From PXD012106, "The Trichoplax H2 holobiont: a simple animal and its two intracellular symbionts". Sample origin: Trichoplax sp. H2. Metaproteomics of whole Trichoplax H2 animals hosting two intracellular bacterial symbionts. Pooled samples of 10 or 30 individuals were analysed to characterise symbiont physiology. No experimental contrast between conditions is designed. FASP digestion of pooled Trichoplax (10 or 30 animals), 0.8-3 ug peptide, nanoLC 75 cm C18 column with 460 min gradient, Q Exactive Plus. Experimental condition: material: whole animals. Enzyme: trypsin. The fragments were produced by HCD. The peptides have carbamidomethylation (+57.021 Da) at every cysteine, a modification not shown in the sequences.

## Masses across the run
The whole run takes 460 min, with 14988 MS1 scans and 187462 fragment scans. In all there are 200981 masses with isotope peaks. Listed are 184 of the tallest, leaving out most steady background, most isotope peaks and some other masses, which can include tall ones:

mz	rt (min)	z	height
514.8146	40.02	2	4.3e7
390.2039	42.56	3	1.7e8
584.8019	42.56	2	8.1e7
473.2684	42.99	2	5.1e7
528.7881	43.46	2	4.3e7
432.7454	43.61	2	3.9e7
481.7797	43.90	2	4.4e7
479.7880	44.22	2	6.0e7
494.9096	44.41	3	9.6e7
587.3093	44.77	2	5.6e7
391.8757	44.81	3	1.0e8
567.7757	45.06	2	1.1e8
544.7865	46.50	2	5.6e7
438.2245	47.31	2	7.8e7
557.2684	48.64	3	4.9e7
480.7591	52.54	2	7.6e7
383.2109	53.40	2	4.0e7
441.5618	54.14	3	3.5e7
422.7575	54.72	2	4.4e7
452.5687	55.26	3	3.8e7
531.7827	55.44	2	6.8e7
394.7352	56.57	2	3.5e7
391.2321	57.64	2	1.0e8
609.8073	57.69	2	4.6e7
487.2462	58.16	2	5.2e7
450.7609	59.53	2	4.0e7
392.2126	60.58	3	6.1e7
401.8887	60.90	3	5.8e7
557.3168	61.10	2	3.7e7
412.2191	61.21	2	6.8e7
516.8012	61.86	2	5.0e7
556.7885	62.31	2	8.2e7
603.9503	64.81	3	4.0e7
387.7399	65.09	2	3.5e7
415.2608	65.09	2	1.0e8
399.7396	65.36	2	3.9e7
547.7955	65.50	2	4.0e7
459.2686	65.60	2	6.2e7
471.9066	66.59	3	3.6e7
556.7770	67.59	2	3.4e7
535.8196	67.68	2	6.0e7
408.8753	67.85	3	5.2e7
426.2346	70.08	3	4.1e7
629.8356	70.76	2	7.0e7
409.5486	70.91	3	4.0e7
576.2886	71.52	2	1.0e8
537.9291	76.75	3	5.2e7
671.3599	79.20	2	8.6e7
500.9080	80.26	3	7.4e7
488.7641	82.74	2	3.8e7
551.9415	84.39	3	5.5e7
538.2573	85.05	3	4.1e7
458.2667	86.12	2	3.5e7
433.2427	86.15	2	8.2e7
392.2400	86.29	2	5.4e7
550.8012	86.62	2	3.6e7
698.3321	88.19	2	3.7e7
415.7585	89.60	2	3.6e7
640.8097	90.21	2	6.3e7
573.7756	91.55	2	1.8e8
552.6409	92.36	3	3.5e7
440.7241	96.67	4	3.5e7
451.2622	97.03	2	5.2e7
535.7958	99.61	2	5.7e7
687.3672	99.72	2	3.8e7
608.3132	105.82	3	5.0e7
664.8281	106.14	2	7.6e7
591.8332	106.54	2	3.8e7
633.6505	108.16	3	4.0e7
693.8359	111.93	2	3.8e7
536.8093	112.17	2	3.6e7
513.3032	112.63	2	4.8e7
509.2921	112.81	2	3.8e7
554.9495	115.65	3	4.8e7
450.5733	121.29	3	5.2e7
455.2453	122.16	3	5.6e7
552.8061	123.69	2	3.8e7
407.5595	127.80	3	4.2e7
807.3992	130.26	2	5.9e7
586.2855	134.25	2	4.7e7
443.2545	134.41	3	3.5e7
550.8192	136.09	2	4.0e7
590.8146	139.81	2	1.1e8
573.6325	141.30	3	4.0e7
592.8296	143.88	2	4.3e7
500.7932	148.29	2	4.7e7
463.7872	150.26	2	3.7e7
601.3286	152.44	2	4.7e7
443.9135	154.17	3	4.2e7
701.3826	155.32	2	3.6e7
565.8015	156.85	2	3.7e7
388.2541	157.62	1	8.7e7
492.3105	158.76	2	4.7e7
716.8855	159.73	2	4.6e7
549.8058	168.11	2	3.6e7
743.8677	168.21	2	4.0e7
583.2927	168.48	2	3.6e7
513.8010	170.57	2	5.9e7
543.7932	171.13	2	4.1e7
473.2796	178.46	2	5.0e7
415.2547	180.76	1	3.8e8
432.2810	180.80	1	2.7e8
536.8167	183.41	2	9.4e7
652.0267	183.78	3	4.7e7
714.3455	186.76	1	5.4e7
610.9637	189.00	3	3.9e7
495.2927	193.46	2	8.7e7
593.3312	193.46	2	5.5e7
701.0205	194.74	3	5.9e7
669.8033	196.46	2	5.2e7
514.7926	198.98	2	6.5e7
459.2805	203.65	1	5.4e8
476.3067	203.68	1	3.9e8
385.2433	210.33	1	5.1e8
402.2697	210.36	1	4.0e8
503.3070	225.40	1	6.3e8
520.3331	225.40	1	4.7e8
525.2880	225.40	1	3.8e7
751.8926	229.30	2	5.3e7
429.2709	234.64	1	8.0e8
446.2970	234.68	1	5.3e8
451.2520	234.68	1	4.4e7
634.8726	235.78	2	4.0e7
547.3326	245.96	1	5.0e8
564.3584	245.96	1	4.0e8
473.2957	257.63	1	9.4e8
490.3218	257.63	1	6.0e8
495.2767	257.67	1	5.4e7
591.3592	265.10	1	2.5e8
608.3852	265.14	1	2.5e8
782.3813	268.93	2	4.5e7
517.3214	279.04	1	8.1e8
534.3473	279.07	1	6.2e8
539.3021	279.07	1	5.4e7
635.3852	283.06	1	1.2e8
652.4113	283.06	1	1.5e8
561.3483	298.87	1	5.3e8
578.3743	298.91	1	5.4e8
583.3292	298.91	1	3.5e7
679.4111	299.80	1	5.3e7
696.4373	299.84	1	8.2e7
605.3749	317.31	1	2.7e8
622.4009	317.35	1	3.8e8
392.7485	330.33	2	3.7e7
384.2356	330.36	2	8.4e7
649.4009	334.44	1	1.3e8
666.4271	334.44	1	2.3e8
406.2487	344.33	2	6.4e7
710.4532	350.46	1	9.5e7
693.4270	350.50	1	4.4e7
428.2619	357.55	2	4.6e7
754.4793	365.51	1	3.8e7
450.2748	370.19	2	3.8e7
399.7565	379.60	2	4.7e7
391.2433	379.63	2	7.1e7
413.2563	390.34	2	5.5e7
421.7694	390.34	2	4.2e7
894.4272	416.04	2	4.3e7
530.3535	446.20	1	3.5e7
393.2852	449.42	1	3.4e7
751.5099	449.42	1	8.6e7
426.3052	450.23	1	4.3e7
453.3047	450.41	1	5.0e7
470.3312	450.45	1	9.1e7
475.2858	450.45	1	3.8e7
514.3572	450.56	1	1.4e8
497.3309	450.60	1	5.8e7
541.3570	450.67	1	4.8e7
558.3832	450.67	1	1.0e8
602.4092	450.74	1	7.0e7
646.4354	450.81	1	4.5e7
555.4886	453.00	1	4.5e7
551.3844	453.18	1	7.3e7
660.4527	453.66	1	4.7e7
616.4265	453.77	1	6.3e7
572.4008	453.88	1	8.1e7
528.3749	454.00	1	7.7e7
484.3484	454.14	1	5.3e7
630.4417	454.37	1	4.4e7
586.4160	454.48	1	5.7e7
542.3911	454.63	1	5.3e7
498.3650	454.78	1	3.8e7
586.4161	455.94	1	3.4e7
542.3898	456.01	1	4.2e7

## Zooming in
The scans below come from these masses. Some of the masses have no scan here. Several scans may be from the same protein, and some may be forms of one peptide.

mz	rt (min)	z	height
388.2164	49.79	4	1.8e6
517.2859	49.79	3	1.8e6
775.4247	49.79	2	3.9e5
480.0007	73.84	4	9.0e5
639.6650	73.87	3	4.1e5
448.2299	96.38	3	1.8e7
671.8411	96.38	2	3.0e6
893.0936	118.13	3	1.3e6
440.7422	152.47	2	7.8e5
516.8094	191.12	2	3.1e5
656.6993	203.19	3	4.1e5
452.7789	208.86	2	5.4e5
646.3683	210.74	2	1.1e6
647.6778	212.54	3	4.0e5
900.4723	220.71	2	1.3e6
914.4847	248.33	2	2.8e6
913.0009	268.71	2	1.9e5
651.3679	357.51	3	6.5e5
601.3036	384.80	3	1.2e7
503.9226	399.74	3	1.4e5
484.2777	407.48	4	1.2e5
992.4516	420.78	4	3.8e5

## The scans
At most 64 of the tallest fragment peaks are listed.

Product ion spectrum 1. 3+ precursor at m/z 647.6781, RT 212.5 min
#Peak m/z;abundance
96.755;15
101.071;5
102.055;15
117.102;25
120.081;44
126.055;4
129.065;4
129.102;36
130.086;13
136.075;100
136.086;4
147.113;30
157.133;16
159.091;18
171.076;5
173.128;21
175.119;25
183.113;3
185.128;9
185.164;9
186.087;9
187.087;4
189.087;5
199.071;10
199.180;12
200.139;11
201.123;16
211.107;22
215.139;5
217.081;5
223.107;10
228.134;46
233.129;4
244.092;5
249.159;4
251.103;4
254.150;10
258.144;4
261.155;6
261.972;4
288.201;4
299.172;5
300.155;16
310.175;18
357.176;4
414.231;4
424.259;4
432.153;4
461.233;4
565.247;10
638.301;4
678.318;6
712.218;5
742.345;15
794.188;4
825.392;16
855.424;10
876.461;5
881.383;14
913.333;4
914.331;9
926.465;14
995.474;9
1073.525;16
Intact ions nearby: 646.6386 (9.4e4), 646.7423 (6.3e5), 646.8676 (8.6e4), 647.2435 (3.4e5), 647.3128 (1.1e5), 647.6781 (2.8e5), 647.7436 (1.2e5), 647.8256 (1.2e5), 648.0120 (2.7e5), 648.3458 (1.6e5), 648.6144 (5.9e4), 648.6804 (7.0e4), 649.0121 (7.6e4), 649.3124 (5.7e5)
Peptide matches:
  VQASLAANIFAISGHAENK, 99%
Source protein: Transcription factor BTF3 (TRIADDRAFT_64133, B3S3N5, Trichoplax adhaerens)
Ions assigned: immonium Q = 101.07; immonium E = 102.06; immonium F = 120.08; y1-18 = 129.10; y1-17 = 130.09; y1 = 147.11; y3-17(2+) = 187.09; a2 = 200.14; b2-17 = 211.11; b2 = 228.13; internal-ISG = 258.14; y2 = 261.16; b3 = 299.17; y4 = 461.23; y7 = 742.35; y8 = 855.42; y9 = 926.47; y10 = 1073.53

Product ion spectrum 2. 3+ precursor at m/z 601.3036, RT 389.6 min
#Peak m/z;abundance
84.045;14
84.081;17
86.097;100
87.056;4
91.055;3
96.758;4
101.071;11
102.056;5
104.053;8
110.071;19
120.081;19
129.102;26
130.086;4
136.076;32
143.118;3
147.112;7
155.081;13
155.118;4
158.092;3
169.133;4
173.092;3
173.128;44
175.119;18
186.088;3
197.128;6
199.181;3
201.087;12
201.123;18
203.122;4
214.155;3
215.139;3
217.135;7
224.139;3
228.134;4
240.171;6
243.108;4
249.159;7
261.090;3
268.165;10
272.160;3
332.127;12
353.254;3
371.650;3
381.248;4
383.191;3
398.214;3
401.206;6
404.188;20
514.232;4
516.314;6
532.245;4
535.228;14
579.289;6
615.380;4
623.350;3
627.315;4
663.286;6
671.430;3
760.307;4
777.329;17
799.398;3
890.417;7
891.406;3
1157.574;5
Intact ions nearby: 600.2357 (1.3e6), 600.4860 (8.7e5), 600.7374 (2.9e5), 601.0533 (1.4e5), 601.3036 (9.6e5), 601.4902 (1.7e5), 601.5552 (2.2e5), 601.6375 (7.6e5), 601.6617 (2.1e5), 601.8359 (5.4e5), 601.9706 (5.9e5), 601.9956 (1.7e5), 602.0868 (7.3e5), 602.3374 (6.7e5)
Peptide matches:
  TVAEMIPGILNQMGGDR, 99%
Source protein: Transcription factor BTF3 (TRIADDRAFT_64133, B3S3N5, Trichoplax adhaerens)
Ions assigned: immonium E-18 = 84.05; immonium L/I = 86.10; immonium N = 87.06; immonium Q = 101.07; immonium E = 102.06; immonium M = 104.05; internal-PG = 155.08; y1-17 = 158.09; internal-AE-28 = 173.09; a2 = 173.13; y1 = 175.12; internal-AE = 201.09; b2 = 201.12; internal-LN = 228.13; internal-NQ = 243.11; internal-EM = 261.09; internal-IPG = 268.17; b3 = 272.16; internal-AEM = 332.13; internal-IPGI = 381.25; b4-18 = 383.19; b4 = 401.21; y4 = 404.19; b5-18 = 514.23; b5 = 532.25; y5 = 535.23; y11(2+) = 579.29; internal-PGILNQ = 623.35; b6-18 = 627.32; y6 = 663.29; y7-17 = 760.31; y7 = 777.33; b8 = 799.40; y8 = 890.42; y11 = 1157.57

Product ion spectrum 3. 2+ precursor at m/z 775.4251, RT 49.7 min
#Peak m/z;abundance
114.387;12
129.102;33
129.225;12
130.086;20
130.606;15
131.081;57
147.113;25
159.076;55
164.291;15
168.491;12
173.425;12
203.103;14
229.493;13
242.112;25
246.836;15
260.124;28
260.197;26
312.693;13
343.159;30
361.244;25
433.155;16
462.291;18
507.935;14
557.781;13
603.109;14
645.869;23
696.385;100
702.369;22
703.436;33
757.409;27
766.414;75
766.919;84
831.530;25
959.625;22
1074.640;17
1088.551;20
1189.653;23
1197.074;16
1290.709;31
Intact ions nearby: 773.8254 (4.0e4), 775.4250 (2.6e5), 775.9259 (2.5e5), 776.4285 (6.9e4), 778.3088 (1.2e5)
Peptide matches:
  SATTDDKKLQTTLK, 99%
Source protein: Transcription factor BTF3 (TRIADDRAFT_64133, B3S3N5, Trichoplax adhaerens)
Ions assigned: y1-18 = 129.10; y1-17 = 130.09; a2 = 131.08; y1 = 147.11; b2 = 159.08; internal-TT = 203.10; b3-18 = 242.11; b3 = 260.12; y2 = 260.20; b4-18 = 343.16; y3 = 361.24; internal-TTDD = 433.16; y4 = 462.29; y11(2+) = 645.87; y12(2+) = 696.39; b13(2+) = 702.37; y6 = 703.44; prec-18(2+) = 766.41; prec-17(2+) = 766.92; y7 = 831.53; y8 = 959.63; y9 = 1074.64; b10 = 1088.55; y11 = 1290.71

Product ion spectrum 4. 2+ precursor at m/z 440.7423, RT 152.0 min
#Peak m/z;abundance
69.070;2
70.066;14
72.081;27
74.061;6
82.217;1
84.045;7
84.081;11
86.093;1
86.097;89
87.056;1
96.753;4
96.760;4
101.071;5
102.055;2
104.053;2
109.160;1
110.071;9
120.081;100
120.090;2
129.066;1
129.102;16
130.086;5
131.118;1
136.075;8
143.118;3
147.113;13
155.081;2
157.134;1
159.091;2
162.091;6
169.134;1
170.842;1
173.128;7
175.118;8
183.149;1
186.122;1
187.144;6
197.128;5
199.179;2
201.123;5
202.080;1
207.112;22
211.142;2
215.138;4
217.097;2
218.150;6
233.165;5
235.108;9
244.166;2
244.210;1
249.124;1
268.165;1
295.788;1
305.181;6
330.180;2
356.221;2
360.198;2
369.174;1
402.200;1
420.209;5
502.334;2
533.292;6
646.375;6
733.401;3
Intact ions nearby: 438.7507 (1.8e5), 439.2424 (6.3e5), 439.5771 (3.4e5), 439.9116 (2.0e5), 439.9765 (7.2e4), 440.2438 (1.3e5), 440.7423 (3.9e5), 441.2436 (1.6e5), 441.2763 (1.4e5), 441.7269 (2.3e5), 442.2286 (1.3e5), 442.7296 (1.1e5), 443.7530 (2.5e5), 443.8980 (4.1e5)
Peptide matches:
  FSLLDSAK, 99%
Source protein: Dynactin subunit 2 (TRIADDRAFT_54892, B3RTA3, Trichoplax adhaerens)
Ions assigned: immonium K-17 = 84.08; immonium L/I = 86.10; immonium F = 120.08; y1-18 = 129.10; y1-17 = 130.09; y1 = 147.11; y2-17 = 201.12; a2 = 207.11; b2-18 = 217.10; y2 = 218.15; b2 = 235.11; y3 = 305.18; b3-18 = 330.18; y4-18 = 402.20; y4 = 420.21; y5 = 533.29; y6 = 646.38; y7 = 733.40

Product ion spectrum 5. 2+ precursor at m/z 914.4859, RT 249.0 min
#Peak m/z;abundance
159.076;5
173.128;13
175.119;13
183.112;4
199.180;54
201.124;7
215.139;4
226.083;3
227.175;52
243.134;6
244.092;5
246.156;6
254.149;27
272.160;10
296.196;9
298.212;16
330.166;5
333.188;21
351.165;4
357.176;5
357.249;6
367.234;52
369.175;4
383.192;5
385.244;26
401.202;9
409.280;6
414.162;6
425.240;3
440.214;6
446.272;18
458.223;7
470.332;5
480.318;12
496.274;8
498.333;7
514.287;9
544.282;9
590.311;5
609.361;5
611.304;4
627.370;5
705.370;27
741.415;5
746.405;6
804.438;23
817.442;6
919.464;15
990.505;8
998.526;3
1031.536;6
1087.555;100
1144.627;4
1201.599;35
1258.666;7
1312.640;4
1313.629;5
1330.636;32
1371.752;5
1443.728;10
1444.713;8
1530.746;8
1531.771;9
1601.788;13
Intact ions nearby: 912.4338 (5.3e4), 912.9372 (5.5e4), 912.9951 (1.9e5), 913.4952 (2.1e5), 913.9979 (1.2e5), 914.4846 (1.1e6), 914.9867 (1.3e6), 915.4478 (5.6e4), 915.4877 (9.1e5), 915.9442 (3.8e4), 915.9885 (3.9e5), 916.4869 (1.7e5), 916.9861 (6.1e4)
Peptide matches: unassigned

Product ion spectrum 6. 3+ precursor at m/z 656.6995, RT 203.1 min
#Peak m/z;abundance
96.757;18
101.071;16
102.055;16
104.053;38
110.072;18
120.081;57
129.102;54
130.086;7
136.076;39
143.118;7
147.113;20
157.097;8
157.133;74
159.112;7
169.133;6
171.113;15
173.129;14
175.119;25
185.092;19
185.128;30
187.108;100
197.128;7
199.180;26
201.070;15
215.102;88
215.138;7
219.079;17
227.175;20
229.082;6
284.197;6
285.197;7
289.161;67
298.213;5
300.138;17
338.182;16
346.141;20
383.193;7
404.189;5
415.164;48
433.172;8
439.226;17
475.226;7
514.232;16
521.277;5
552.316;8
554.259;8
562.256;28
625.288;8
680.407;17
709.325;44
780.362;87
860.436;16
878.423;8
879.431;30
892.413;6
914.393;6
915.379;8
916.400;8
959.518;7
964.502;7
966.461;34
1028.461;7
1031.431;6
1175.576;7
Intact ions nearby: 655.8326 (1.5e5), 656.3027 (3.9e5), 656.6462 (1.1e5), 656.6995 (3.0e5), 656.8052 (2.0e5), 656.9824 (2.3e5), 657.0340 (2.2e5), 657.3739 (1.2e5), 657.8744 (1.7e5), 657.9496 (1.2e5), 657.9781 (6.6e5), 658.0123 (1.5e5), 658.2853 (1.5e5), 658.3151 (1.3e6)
Peptide matches:
  KIPVNQIPSIEEVNM(ox)IK, 90%
Source protein: Transcription factor BTF3 (TRIADDRAFT_64133, B3S3N5, Trichoplax adhaerens)
Ions assigned: immonium Q = 101.07; immonium E = 102.06; immonium M = 104.05; y1-18 = 129.10; y1-17 = 130.09; y1 = 147.11; y4 = 521.28; b6 = 680.41; y7 = 878.42; y10 = 1175.58
Looks chimeric with: DVMSVAFSADNR, charge 2, m/z 656.30; its peaks: y1 = 175.12; b2 = 215.10; y2 = 289.16; b3 = 346.14; y3 = 404.19; b4 = 433.17; y4 = 475.23; y5 = 562.26; y6 = 709.33; y7 = 780.36; y8 = 879.43; y9 = 966.46

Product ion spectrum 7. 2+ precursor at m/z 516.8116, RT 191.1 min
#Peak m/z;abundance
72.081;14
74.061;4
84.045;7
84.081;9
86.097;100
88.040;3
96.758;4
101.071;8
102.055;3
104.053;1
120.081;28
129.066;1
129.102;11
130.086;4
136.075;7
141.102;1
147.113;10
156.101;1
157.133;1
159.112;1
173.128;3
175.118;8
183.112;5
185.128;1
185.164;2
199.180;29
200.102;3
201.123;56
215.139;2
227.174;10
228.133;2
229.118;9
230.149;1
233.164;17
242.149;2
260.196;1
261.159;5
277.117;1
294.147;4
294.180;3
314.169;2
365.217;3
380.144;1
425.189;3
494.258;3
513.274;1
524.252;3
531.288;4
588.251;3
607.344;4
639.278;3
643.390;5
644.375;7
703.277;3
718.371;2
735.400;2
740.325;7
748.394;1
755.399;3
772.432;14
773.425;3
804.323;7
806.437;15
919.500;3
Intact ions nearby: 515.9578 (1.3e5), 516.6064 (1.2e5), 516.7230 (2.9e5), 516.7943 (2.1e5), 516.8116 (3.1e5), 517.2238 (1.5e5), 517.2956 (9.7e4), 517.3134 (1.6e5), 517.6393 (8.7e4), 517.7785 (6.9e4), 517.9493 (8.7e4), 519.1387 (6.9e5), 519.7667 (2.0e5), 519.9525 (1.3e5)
Peptide matches:
  LLAQIEAFK, 90%
Source protein: Dynactin subunit 2 (TRIADDRAFT_54892, B3RTA3, Trichoplax adhaerens)
Ions assigned: immonium E-18 = 84.05; immonium K-17 = 84.08; immonium L/I = 86.10; immonium Q = 101.07; immonium E = 102.06; immonium F = 120.08; y1-18 = 129.10; y1-17 = 130.09; y1 = 147.11; internal-LA-28 = 157.13; internal-LA = 185.13; a2 = 199.18; internal-AQ = 200.10; b2 = 227.17; internal-QI = 242.15; y2 = 294.18; internal-IEA = 314.17; y3 = 365.22; y4 = 494.26; y5 = 607.34; y6-17 = 718.37; y6 = 735.40; y7 = 806.44
Looks chimeric with: DLTDYMM(ox)K, charge 2, m/z 516.72; its peaks: b2 = 229.12; y2 = 294.15; y3 = 425.19; y4 = 588.25; y5 = 703.28; y6 = 804.32

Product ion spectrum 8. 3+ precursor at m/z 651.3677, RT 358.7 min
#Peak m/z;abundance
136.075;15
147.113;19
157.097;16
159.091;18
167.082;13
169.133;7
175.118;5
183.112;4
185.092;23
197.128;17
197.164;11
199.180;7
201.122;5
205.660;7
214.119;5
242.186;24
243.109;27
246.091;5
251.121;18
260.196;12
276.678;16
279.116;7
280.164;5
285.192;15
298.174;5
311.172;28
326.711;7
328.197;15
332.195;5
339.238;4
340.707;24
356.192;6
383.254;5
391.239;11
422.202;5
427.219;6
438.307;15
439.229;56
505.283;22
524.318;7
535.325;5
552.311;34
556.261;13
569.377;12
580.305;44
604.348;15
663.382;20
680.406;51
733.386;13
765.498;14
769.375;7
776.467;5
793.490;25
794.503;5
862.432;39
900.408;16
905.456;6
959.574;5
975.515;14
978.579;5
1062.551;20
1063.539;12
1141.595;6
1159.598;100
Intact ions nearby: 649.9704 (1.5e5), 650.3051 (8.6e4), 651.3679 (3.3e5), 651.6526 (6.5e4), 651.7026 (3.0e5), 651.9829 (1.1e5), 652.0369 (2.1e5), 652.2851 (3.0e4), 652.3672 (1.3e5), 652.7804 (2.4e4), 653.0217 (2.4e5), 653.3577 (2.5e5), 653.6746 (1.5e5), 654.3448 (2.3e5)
Compared with scan 6, this peptide measures about 16.00 Da lighter. The peaks in common include that scan's b6 and y1. Moved by the same mass: scan 6's y4 to 505.28, y7 to 862.43, y10 to 1159.60.
Peptide matches:
  KIPVNQIPSIEEVNMIK, 99%
Source protein: Transcription factor BTF3 (TRIADDRAFT_64133, B3S3N5, Trichoplax adhaerens)
Ions assigned: y1 = 147.11; internal-PS-28 = 157.10; internal-PS-18 = 167.08; internal-PV-28 = 169.13; internal-SI-18 = 183.11; internal-PS = 185.09; internal-PV = 197.13; internal-SI = 201.12; internal-VN = 214.12; b2 = 242.19; internal-NQ = 243.11; internal-NM = 246.09; y2 = 260.20; b5(2+) = 276.68; internal-IPS-18 = 280.16; internal-IPS = 298.17; internal-PVN = 311.17; b6-17(2+) = 332.20; b3 = 339.24; b6(2+) = 340.71; internal-NQI = 356.19; y3 = 391.24; internal-PSIE = 427.22; b4 = 438.31; internal-PVNQ = 439.23; y4 = 505.28; b5-17 = 535.33; internal-PVNQI = 552.31; internal-PSIEE = 556.26; y10(2+) = 580.31; y5 = 604.35; b6-17 = 663.38; b6 = 680.41; y6 = 733.39; a7 = 765.50; b7-17 = 776.47; b7 = 793.49; y7 = 862.43; b9-18 = 959.57; y8 = 975.52; y9 = 1062.55; y10-18 = 1141.60; y10 = 1159.60

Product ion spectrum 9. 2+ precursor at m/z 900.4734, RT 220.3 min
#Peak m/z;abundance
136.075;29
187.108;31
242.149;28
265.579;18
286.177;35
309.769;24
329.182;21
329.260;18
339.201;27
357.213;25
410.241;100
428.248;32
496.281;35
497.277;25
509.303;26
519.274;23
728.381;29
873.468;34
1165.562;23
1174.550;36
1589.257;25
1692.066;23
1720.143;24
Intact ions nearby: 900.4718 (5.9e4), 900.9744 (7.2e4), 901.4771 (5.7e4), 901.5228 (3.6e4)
Peptide matches:
  QLLDTNIEDLANVDVK, 60%
Source protein: Dynactin subunit 2 (TRIADDRAFT_54892, B3RTA3, Trichoplax adhaerens), if the peptide is right
Ions assigned: b2 = 242.15; y8 = 873.47

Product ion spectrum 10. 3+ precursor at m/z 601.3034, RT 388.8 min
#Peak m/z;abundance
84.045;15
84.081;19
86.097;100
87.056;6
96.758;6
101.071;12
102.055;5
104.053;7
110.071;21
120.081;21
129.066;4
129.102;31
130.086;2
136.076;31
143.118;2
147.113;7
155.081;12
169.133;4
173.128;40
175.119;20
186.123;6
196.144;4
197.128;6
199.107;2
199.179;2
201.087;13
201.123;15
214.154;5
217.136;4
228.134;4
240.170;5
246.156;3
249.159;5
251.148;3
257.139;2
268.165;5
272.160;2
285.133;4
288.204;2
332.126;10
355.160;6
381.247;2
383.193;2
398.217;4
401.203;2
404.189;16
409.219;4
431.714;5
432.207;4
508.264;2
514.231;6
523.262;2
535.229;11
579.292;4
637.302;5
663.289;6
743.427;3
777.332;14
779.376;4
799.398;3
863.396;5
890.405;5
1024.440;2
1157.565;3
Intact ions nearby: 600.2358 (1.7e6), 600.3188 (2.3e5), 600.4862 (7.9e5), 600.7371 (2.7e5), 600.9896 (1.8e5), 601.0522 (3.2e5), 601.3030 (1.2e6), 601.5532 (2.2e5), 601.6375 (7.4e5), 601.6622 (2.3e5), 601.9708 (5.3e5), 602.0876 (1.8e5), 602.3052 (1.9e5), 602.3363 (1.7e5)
The same precursor as scan 2. Shared peaks include scan 2's y1, y4, y5, y6, y7, y8, y11 and y11(2+).
Peptide matches:
  TVAEMIPGILNQMGGDR, 99%
Source protein: Transcription factor BTF3 (TRIADDRAFT_64133, B3S3N5, Trichoplax adhaerens)
Ions assigned: immonium E-18 = 84.05; immonium L/I = 86.10; immonium N = 87.06; immonium Q = 101.07; immonium E = 102.06; immonium M = 104.05; internal-PG = 155.08; a2 = 173.13; y1 = 175.12; internal-AE = 201.09; b2 = 201.12; internal-LN = 228.13; internal-IPG = 268.17; b3 = 272.16; internal-AEM = 332.13; internal-IPGI = 381.25; b4-18 = 383.19; b4 = 401.20; y4 = 404.19; b5-18 = 514.23; y5 = 535.23; y11(2+) = 579.29; y6 = 663.29; y7 = 777.33; b8 = 799.40; y8 = 890.41; y11 = 1157.57

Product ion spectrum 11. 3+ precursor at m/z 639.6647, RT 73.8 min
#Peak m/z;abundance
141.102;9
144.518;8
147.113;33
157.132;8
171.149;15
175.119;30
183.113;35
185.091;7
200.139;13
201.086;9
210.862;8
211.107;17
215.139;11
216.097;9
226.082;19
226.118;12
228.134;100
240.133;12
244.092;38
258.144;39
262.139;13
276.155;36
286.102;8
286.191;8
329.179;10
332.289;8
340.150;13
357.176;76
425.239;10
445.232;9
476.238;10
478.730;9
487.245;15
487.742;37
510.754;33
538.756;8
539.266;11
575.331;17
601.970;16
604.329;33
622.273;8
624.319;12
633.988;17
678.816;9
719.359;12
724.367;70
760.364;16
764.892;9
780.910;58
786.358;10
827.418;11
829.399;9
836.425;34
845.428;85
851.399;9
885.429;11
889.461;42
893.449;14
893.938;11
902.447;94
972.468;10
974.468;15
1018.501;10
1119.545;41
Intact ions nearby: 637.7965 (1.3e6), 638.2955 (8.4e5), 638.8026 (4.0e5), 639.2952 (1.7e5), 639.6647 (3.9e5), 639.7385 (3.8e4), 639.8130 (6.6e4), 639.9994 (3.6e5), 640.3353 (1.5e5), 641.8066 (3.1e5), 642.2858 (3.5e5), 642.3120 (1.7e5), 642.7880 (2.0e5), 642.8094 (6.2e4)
Peptide matches:
  INEIAEKTEGIDKAEEK, 99%
Source protein: Dynactin subunit 2 (TRIADDRAFT_54892, B3RTA3, Trichoplax adhaerens)
Ions assigned: y1 = 147.11; a2 = 200.14; internal-AE = 201.09; b2-17 = 211.11; internal-NE-28 = 216.10; internal-NE-18 = 226.08; b2 = 228.13; internal-NE = 244.09; y2-18 = 258.14; y2 = 276.16; a3 = 329.18; b3-17 = 340.15; b3 = 357.18; y8(2+) = 445.23; y4 = 476.24; y16(3+) = 601.97; y5 = 604.33; y11(2+) = 624.32; prec-17(3+) = 633.99; y6 = 719.36; y13(2+) = 724.37; y14(2+) = 780.91; y15-18(2+) = 836.43; y15(2+) = 845.43; y8 = 889.46; y16-18(2+) = 893.45; y16-17(2+) = 893.94; y16(2+) = 902.45; y9 = 1018.50; y10 = 1119.55

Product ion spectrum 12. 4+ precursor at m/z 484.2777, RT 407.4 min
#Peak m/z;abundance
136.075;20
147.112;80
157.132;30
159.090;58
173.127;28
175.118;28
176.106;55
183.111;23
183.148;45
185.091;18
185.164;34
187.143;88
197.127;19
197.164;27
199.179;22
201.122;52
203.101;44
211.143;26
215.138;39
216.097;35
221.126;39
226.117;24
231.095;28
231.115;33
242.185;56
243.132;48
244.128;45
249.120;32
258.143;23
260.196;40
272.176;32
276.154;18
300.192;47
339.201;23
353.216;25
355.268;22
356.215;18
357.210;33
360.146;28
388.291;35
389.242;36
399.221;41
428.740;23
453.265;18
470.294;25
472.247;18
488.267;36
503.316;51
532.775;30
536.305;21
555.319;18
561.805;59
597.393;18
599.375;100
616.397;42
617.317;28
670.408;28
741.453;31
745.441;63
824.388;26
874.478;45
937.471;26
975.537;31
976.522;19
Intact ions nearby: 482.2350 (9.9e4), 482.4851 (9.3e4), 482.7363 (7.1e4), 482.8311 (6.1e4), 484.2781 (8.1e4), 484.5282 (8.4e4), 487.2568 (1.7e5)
Peptide matches:
  LKIEISQFTEEIDKIK, 99%
Source protein: Dynactin subunit 2 (TRIADDRAFT_54892, B3RTA3, Trichoplax adhaerens)
Ions assigned: y1 = 147.11; b2 = 242.19; y2 = 260.20; y5-17(2+) = 300.19; b3 = 355.27; internal-IEI = 356.22; internal-IDK = 357.21; y3 = 388.29; y7-18(2+) = 428.74; internal-IDKI = 470.29; y8(2+) = 488.27; y4 = 503.32; y9(2+) = 561.81; b5 = 597.39; y5-17 = 599.38; y5 = 616.40; y10-17(2+) = 617.32; y6 = 745.44; y7 = 874.48; y8 = 975.54

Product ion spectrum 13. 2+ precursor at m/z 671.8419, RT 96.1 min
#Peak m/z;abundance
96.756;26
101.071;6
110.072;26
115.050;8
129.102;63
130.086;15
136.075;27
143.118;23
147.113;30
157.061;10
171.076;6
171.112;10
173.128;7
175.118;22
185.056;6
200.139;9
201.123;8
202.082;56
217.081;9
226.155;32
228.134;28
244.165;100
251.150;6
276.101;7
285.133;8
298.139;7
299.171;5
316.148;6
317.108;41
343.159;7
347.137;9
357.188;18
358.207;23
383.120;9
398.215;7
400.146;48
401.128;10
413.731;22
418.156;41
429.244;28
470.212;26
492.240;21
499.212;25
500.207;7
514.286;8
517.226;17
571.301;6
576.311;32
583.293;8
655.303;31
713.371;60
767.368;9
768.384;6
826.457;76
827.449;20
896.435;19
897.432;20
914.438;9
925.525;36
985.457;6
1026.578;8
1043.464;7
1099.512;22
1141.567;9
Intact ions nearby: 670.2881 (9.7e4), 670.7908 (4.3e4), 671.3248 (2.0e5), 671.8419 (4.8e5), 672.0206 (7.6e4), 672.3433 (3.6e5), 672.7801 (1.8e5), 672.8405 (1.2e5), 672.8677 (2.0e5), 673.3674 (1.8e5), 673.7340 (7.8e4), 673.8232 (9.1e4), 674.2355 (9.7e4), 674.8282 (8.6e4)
Peptide matches:
  SNDTVIHFANPK, 99%
Source protein: Transcription factor BTF3 (TRIADDRAFT_64133, B3S3N5, Trichoplax adhaerens)
Ions assigned: immonium H = 110.07; y1-18 = 129.10; y1-17 = 130.09; y1 = 147.11; internal-TV-28 = 173.13; b2-17 = 185.06; internal-TV = 201.12; b2 = 202.08; internal-DT = 217.08; y2-18 = 226.16; y2 = 244.17; internal-IH = 251.15; internal-HF = 285.13; internal-DTV-18 = 298.14; internal-DTV = 316.15; b3 = 317.11; y6(2+) = 357.19; y3 = 358.21; internal-IHF = 398.22; b4-18 = 400.15; b4-17 = 401.13; y7(2+) = 413.73; b4 = 418.16; y4 = 429.24; internal-HFAN = 470.21; b5-18 = 499.21; b5 = 517.23; y10(2+) = 571.30; y5 = 576.31; y6 = 713.37; b7 = 767.37; y7 = 826.46; b8-18 = 896.44; b8-18 iso1 = 897.43; b8 = 914.44; y8 = 925.53; y9 = 1026.58; b10 = 1099.51
Looks chimeric with: VAGAM(ox)QLYSTER, charge 2, m/z 671.33; its peaks: b2 = 171.11; y1 = 175.12; b3 = 228.13; b4 = 299.17; y4 = 492.24; y5 = 655.30; y6 = 768.38

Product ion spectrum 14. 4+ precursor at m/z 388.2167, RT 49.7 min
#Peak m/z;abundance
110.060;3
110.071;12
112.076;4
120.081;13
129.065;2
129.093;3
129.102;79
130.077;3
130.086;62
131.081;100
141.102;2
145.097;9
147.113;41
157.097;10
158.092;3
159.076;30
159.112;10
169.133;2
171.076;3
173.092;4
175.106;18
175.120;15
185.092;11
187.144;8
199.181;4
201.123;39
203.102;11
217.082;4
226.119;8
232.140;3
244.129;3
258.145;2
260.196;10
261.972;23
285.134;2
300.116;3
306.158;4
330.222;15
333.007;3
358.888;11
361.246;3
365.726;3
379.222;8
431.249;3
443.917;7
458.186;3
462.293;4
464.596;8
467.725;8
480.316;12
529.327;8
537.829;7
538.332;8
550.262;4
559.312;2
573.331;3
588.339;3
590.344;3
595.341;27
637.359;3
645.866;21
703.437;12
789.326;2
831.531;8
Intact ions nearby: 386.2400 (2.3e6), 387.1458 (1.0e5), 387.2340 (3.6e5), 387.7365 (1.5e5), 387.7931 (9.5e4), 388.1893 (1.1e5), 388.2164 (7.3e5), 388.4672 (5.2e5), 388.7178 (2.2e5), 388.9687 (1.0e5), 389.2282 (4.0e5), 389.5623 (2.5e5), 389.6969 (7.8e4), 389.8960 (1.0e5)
The same neutral mass as scan 3, in a different charge state and at about the same time. The peaks in common include scan 3's b2, y1, y2, y3, y4, y6, y7 and y11(2+).
Peptide matches:
  SATTDDKKLQTTLK, 99%
Source protein: Transcription factor BTF3 (TRIADDRAFT_64133, B3S3N5, Trichoplax adhaerens)
Ions assigned: y1-18 = 129.10; y1-17 = 130.09; a2 = 131.08; internal-AT-28 = 145.10; y1 = 147.11; b2 = 159.08; internal-AT = 173.09; internal-TT-28 = 175.11; internal-TT-18 = 185.09; internal-TT = 203.10; internal-TD = 217.08; internal-DK = 244.13; y2 = 260.20; y9(3+) = 358.89; y3 = 361.25; b5-18 = 458.19; y4 = 462.29; y12(3+) = 464.60; y8(2+) = 480.32; y9(2+) = 537.83; y9(2+) iso1 = 538.33; y5-17 = 573.33; y5 = 590.34; y10(2+) = 595.34; y11-17(2+) = 637.36; y11(2+) = 645.87; y6 = 703.44; y7 = 831.53

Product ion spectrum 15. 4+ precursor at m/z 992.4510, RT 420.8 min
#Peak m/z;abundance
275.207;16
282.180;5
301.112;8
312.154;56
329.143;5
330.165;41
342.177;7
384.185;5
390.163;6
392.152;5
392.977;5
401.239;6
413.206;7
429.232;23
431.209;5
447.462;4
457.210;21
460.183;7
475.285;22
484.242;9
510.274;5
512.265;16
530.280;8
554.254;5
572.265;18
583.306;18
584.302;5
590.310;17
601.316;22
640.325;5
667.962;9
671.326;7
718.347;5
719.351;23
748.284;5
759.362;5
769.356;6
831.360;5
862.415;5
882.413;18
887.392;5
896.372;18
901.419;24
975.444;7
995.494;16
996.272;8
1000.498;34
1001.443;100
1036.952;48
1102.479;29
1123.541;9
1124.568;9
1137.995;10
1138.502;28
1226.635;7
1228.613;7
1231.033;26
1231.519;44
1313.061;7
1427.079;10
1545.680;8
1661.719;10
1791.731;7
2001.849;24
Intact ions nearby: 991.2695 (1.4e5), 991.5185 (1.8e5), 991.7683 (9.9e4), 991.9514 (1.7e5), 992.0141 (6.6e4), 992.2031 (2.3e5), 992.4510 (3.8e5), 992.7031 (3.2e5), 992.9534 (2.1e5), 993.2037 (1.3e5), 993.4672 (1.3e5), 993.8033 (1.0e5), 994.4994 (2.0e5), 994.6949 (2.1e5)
Peptide matches:
  VTEVTAGENVINNYGEAMAPIMDCMMQLYEDAEKK as its M+2 isotope, 85%
  VTEVTAGENVIN(deam)NYGEAMAPIMDCMMQLYEDAEKK as its M+1 isotope, 10%
The extra dalton could be deamidation or an isotope peak.
Source protein: Uncharacterized protein (TRIADDRAFT_61578, B3SBD7, Trichoplax adhaerens)
Ions assigned for the first candidate: y2 = 275.21; internal-API = 282.18; internal-GEN = 301.11; b3-18 = 312.15; b3 = 330.17; internal-INN = 342.18; internal-NNY = 392.15; a4 = 401.24; b4 = 429.23; internal-TEVT = 431.21; internal-PIMD = 457.21; y4 = 475.29; b5-18 = 512.27; b5 = 530.28; b6-18 = 583.31; y5 = 590.31; b6 = 601.32; b7-18 = 640.33; y16(3+) = 667.96; y6 = 719.35; internal-PIMDCM = 748.28; y7 = 882.41; y14(2+) = 896.37; b9 = 901.42; y8 = 995.49; b10 = 1000.50; y16(2+) = 1001.44; y17(2+) = 1036.95; y18(2+) = 1102.48; y9 = 1123.54; y19(2+) = 1138.00; y19(2+) iso1 = 1138.50; y21(2+) = 1231.03; y12 = 1545.68; y14 = 1791.73; y16 = 2001.85

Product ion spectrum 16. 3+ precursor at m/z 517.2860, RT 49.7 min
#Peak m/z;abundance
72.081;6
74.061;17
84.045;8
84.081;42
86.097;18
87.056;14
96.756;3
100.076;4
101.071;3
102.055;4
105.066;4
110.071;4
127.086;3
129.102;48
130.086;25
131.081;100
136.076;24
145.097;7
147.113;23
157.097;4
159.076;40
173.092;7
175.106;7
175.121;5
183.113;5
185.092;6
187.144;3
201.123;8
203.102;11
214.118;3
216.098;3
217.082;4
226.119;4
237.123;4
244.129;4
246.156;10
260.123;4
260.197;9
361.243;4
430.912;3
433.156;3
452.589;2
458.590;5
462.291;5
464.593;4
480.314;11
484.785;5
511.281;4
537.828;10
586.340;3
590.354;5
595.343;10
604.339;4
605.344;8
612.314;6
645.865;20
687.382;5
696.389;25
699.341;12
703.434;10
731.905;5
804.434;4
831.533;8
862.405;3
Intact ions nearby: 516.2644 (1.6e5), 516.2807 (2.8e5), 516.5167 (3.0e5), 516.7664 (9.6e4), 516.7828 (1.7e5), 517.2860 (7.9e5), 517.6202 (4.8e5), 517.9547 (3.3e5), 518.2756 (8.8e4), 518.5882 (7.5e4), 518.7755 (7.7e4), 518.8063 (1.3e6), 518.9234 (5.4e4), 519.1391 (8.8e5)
The same neutral mass as scan 3, at another charge and at about the same time. The peaks in common include scan 3's y1, y2, y3, y4, y6, y7, y11(2+) and y12(2+).
Peptide matches:
  SATTDDKKLQTTLK, 99%
Source protein: Transcription factor BTF3 (TRIADDRAFT_64133, B3S3N5, Trichoplax adhaerens)
Ions assigned: y1(2+) = 74.06; immonium Q-17 = 84.05; immonium K-17 = 84.08; immonium L/I = 86.10; immonium Q = 101.07; y1-18 = 129.10; y1-17 = 130.09; a2 = 131.08; internal-AT-28 = 145.10; y1 = 147.11; b2 = 159.08; internal-AT = 173.09; internal-TT-28 = 175.11; internal-TT-18 = 185.09; internal-TT = 203.10; internal-TD = 217.08; internal-DK = 244.13; b3 = 260.12; y2 = 260.20; y3 = 361.24; y11(3+) = 430.91; internal-TTDD = 433.16; y4 = 462.29; y12(3+) = 464.59; y8(2+) = 480.31; prec-18(3+) = 511.28; y9(2+) = 537.83; y10-18(2+) = 586.34; y5 = 590.35; y10(2+) = 595.34; y11(2+) = 645.87; y12-18(2+) = 687.38; y12(2+) = 696.39; y6 = 703.43; y13(2+) = 731.91; y7 = 831.53

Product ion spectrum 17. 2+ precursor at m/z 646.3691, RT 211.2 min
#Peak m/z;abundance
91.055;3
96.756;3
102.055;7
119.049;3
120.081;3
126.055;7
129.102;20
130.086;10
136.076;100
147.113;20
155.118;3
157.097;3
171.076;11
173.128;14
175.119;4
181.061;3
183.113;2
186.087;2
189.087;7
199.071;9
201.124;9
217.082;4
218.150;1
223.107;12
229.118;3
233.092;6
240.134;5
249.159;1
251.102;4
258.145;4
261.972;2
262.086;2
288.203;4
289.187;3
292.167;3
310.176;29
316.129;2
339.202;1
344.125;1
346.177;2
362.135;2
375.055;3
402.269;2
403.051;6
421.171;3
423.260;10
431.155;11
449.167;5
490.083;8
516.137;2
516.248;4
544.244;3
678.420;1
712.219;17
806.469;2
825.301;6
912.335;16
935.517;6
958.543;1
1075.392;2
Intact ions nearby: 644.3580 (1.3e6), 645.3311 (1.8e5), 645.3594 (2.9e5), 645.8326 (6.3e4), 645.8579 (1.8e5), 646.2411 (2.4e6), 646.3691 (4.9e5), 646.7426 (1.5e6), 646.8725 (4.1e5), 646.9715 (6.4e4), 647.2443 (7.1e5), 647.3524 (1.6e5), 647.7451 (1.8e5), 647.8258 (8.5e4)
Peptide matches:
  GVTVEQYILAAK, 99%
Source protein: Uncharacterized protein (TRIADDRAFT_61578, B3SBD7, Trichoplax adhaerens)
Ions assigned: immonium E = 102.06; a2 = 129.10; y1-17 = 130.09; immonium Y = 136.08; y1 = 147.11; b2 = 157.10; y2-17 = 201.12; y2 = 218.15; internal-VE = 229.12; b3-18 = 240.13; b3 = 258.15; y3 = 289.19; b4-18 = 339.20; y4 = 402.27; internal-EQY = 421.17; y6 = 678.42; y7 = 806.47; y8 = 935.52

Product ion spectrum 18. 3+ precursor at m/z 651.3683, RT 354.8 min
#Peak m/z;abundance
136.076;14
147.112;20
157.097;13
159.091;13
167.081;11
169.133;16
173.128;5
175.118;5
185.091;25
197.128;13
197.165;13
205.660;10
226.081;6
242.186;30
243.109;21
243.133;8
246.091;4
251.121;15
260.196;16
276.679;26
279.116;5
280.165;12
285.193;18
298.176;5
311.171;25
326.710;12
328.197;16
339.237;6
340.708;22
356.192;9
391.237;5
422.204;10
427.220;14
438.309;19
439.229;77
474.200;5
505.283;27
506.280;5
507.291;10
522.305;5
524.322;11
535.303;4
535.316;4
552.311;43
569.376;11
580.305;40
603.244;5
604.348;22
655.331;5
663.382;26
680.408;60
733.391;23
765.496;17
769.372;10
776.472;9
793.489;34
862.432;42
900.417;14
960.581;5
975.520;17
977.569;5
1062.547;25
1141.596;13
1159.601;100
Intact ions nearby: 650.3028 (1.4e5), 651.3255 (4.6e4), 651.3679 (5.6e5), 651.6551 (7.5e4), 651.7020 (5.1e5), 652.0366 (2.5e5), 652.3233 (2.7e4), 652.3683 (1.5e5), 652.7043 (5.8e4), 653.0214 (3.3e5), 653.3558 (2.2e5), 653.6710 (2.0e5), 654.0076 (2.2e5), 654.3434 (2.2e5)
The same precursor as scan 8, but 4 min earlier. The peaks in common include that scan's y4, y5, y6, y7, y8, y9, y10 and y10(2+).
Peptide matches:
  KIPVNQIPSIEEVNMIK, 99%
Source protein: Transcription factor BTF3 (TRIADDRAFT_64133, B3S3N5, Trichoplax adhaerens)
Ions assigned: y1 = 147.11; internal-PS-28 = 157.10; internal-PS-18 = 167.08; internal-PV-28 = 169.13; internal-PS = 185.09; internal-PV = 197.13; b2 = 242.19; internal-NQ = 243.11; internal-IE = 243.13; internal-NM = 246.09; y2 = 260.20; b5(2+) = 276.68; internal-IPS-18 = 280.17; internal-IPS = 298.18; internal-PVN = 311.17; b3 = 339.24; b6(2+) = 340.71; internal-NQI = 356.19; y3 = 391.24; internal-PSIE = 427.22; b4 = 438.31; internal-PVNQ = 439.23; internal-EVNM = 474.20; y4 = 505.28; internal-PVNQI = 552.31; y10(2+) = 580.31; y5 = 604.35; internal-PSIEEV = 655.33; b6-17 = 663.38; b6 = 680.41; y6 = 733.39; a7 = 765.50; b7-17 = 776.47; b7 = 793.49; y7 = 862.43; y8 = 975.52; b9 = 977.57; y9 = 1062.55; y10-18 = 1141.60; y10 = 1159.60

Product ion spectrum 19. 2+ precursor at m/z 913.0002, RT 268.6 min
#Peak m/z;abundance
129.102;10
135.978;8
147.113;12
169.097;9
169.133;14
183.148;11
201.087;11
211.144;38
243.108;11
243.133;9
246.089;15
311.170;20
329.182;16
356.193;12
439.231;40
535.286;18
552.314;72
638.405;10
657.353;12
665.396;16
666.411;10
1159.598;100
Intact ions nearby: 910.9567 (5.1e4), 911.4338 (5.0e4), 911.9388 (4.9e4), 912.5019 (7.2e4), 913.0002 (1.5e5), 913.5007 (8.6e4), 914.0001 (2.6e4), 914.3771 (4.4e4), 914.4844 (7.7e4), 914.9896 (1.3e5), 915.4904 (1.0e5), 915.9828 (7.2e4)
Peptide matches:
  IPVNQIPSIEEVNMIK as its M+1 isotope, 90%
Source protein: Transcription factor BTF3 (TRIADDRAFT_64133, B3S3N5, Trichoplax adhaerens)
Ions assigned: y1-18 = 129.10; y1 = 147.11; a2 = 183.15; b2 = 211.14; internal-NQ = 243.11; internal-IE = 243.13; internal-NM = 246.09; internal-PVN = 311.17; internal-NQI = 356.19; internal-PVNQ = 439.23; b5-17 = 535.29; b5 = 552.31; b6 = 665.40; y10 = 1159.60

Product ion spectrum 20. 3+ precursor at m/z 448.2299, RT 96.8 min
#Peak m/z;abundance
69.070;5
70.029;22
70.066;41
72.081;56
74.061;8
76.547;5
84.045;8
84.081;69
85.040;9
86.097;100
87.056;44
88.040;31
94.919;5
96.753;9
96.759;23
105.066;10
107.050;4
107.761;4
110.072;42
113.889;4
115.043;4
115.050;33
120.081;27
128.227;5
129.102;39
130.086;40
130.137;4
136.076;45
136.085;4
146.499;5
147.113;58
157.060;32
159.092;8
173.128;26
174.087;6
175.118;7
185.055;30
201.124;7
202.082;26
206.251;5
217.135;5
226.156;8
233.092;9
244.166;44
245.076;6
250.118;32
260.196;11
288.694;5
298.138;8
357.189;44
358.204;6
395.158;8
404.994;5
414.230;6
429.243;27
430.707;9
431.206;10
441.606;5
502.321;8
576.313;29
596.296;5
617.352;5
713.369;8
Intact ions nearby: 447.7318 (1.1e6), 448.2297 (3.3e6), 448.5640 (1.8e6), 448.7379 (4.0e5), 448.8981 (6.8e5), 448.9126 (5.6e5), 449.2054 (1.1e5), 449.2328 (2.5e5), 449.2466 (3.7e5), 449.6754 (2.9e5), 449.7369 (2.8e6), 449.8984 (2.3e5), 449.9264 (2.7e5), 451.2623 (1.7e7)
The same neutral mass as scan 13, at another charge. Recurring here: scan 13's b2, y1, y2, y3, y4, y5, y6 and y6(2+).
Peptide matches:
  SNDTVIHFANPK, 99%
Source protein: Transcription factor BTF3 (TRIADDRAFT_64133, B3S3N5, Trichoplax adhaerens)
Ions assigned: immonium P = 70.07; immonium V = 72.08; y1(2+) = 74.06; immonium K-17 = 84.08; immonium L/I = 86.10; immonium N = 87.06; immonium D = 88.04; immonium H = 110.07; immonium F = 120.08; y1-18 = 129.10; y1-17 = 130.09; y1 = 147.11; internal-TV-28 = 173.13; a2 = 174.09; b2-17 = 185.06; internal-TV = 201.12; b2 = 202.08; y2-18 = 226.16; y2 = 244.17; y6(2+) = 357.19; y3 = 358.20; y4 = 429.24; y5 = 576.31; y6 = 713.37

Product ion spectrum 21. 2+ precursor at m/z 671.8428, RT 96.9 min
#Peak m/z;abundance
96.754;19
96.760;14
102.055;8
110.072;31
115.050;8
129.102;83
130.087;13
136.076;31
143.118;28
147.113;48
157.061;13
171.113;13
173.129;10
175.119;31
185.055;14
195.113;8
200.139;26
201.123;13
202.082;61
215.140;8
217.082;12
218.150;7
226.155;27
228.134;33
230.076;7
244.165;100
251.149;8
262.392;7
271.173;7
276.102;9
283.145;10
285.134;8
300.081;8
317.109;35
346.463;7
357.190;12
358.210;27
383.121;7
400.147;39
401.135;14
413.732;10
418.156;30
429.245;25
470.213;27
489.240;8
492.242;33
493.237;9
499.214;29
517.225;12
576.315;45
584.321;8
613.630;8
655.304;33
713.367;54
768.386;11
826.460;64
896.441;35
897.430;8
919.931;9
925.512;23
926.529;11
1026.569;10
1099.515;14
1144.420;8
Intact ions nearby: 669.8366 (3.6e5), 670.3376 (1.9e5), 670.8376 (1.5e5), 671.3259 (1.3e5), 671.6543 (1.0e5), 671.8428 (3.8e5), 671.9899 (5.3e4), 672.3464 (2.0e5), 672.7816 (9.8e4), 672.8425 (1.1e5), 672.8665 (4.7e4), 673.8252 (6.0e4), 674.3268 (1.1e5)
The same precursor as scan 13. Recurring here: scan 13's y3, y4, y5, y6, y6(2+), y7, y7(2+) and y9.
Peptide matches:
  SNDTVIHFANPK, 99%
Source protein: Transcription factor BTF3 (TRIADDRAFT_64133, B3S3N5, Trichoplax adhaerens)
Ions assigned: immonium H = 110.07; y1-18 = 129.10; y1-17 = 130.09; y1 = 147.11; internal-TV-28 = 173.13; b2-17 = 185.06; internal-TV = 201.12; b2 = 202.08; internal-DT = 217.08; y2-18 = 226.16; internal-ND = 230.08; y2 = 244.17; internal-IH = 251.15; internal-HF = 285.13; b3-17 = 300.08; b3 = 317.11; y6(2+) = 357.19; y3 = 358.21; b4-18 = 400.15; y7(2+) = 413.73; b4 = 418.16; y4 = 429.25; internal-HFAN = 470.21; b9(2+) = 493.24; b5-18 = 499.21; b5 = 517.23; y5 = 576.32; y6 = 713.37; y7 = 826.46; y9 = 1026.57; b10 = 1099.52

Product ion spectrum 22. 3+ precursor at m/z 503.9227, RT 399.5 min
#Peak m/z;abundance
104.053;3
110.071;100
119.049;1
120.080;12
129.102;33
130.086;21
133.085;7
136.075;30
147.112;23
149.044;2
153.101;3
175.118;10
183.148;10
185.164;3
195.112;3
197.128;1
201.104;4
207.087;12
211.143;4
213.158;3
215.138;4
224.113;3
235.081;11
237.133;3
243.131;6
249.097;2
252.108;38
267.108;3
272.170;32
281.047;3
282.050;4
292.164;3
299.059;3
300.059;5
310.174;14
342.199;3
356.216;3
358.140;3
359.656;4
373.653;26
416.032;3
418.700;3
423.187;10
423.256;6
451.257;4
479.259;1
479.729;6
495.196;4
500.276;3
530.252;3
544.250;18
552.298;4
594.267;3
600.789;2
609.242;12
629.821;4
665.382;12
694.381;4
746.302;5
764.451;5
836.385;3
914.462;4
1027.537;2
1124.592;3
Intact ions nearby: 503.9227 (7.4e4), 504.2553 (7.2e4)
Peptide matches:
  HNPMEHVLELYK, 99%
Source protein: Uncharacterized protein (TRIADDRAFT_61578, B3SBD7, Trichoplax adhaerens)
Ions assigned: immonium M = 104.05; immonium H = 110.07; y1-18 = 129.10; y1-17 = 130.09; immonium Y = 136.08; y1 = 147.11; internal-VL-28 = 185.16; internal-VL = 213.16; internal-LE-28 = 215.14; a2 = 224.11; b2-17 = 235.08; internal-HV = 237.13; internal-LE = 243.13; internal-EH-18 = 249.10; b2 = 252.11; internal-EH = 267.11; y2-18 = 292.16; y2 = 310.17; internal-VLE = 342.20; internal-LEL = 356.22; internal-PME = 358.14; b6(2+) = 373.65; b7(2+) = 423.19; y3 = 423.26; y7(2+) = 451.26; internal-EHVL = 479.26; b8(2+) = 479.73; internal-PMEH = 495.20; b9(2+) = 544.25; y4 = 552.30; internal-PMEHV = 594.27; b10(2+) = 600.79; b5 = 609.24; y10(2+) = 629.82; y5 = 665.38; b6 = 746.30; y6 = 764.45

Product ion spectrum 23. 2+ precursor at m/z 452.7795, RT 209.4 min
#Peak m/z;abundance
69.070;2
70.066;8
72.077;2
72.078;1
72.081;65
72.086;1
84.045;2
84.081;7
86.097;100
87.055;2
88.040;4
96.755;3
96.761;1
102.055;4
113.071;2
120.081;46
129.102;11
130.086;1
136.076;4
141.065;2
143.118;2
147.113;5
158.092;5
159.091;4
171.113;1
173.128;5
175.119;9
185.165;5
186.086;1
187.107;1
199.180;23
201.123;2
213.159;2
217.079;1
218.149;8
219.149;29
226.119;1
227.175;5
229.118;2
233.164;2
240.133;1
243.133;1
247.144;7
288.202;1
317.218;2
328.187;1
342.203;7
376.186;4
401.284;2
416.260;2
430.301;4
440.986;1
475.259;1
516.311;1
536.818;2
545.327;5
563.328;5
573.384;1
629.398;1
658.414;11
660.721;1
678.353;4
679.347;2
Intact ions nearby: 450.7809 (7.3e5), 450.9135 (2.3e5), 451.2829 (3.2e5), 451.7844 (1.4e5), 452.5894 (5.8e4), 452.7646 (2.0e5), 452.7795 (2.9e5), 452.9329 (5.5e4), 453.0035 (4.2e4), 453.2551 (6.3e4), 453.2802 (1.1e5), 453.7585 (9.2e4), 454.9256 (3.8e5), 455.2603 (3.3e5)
Peptide matches:
  VFLDLVAK, 90%
  VFLDIVAK, 5%
The sequence fits with Ile and with Leu.
Source protein: Uncharacterized protein (TRIADDRAFT_61578, B3SBD7, Trichoplax adhaerens)
Ions assigned for the first candidate: immonium V = 72.08; immonium K-17 = 84.08; immonium L/I = 86.10; immonium D = 88.04; immonium F = 120.08; y1-18 = 129.10; y1-17 = 130.09; internal-VA-28 = 143.12; y1 = 147.11; internal-VA = 171.11; internal-LV-28 = 185.17; y2-17 = 201.12; internal-LV = 213.16; y2 = 218.15; a2 = 219.15; internal-LD = 229.12; b2 = 247.14; y3 = 317.22; internal-DLV = 328.19; internal-LDL = 342.20; internal-FLD = 376.19; y4 = 430.30; b4 = 475.26; y5 = 545.33; y6 = 658.41

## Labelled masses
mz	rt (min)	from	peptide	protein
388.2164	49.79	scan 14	SATTDDKKLQTTLK	Transcription factor BTF3 (B3S3N5)
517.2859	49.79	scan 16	SATTDDKKLQTTLK	Transcription factor BTF3 (B3S3N5)
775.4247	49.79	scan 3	SATTDDKKLQTTLK	Transcription factor BTF3 (B3S3N5)
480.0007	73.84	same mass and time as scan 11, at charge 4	INEIAEKTEGIDKAEEK	Dynactin subunit 2 (B3RTA3)
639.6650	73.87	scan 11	INEIAEKTEGIDKAEEK	Dynactin subunit 2 (B3RTA3)
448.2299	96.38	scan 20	SNDTVIHFANPK	Transcription factor BTF3 (B3S3N5)
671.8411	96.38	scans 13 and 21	SNDTVIHFANPK	Transcription factor BTF3 (B3S3N5)
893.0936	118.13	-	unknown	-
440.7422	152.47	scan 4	FSLLDSAK	Dynactin subunit 2 (B3RTA3)
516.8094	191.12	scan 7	LLAQIEAFK	Dynactin subunit 2 (B3RTA3)
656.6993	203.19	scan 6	KIPVNQIPSIEEVNM(ox)IK	Transcription factor BTF3 (B3S3N5)
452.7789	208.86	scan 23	VFLDLVAK	Uncharacterized protein (B3SBD7)
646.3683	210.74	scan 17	GVTVEQYILAAK	Uncharacterized protein (B3SBD7)
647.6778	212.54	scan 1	VQASLAANIFAISGHAENK	Transcription factor BTF3 (B3S3N5)
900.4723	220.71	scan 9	QLLDTNIEDLANVDVK (uncertain)	Dynactin subunit 2 (B3RTA3), if the peptide is right
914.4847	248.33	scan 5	unknown	-
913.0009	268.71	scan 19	IPVNQIPSIEEVNMIK as its M+1 isotope	Transcription factor BTF3 (B3S3N5)
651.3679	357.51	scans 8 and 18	KIPVNQIPSIEEVNMIK	Transcription factor BTF3 (B3S3N5)
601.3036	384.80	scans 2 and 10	TVAEMIPGILNQMGGDR	Transcription factor BTF3 (B3S3N5)
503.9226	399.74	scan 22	HNPMEHVLELYK	Uncharacterized protein (B3SBD7)
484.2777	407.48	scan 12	LKIEISQFTEEIDKIK	Dynactin subunit 2 (B3RTA3)
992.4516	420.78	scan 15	VTEVTAGENVINNYGEAMAPIMDCMMQLYEDAEKK as its M+2 isotope	Uncharacterized protein (B3SBD7)

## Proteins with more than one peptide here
- Scans 1, 2, 3, 6, 8, 10, 13, 14, 16, 18, 19, 20 and 21: 6 peptides of Transcription factor BTF3 (TRIADDRAFT_64133, B3S3N5, Trichoplax adhaerens). These scans cover residues 34-112 of its 156 residues.
- Scans 4, 7, 11 and 12: 4 peptides of Dynactin subunit 2 (TRIADDRAFT_54892, B3RTA3, Trichoplax adhaerens). These scans cover residues 115-130, 178-186, 272-279 and 294-310 of its 409 residues. Scan 9 may belong here too.
- Scans 15, 17, 22 and 23: 4 peptides of Uncharacterized protein (TRIADDRAFT_61578, B3SBD7, Trichoplax adhaerens). These scans cover residues 4-15, 64-75, 110-144 and 227-234 of its 252 residues.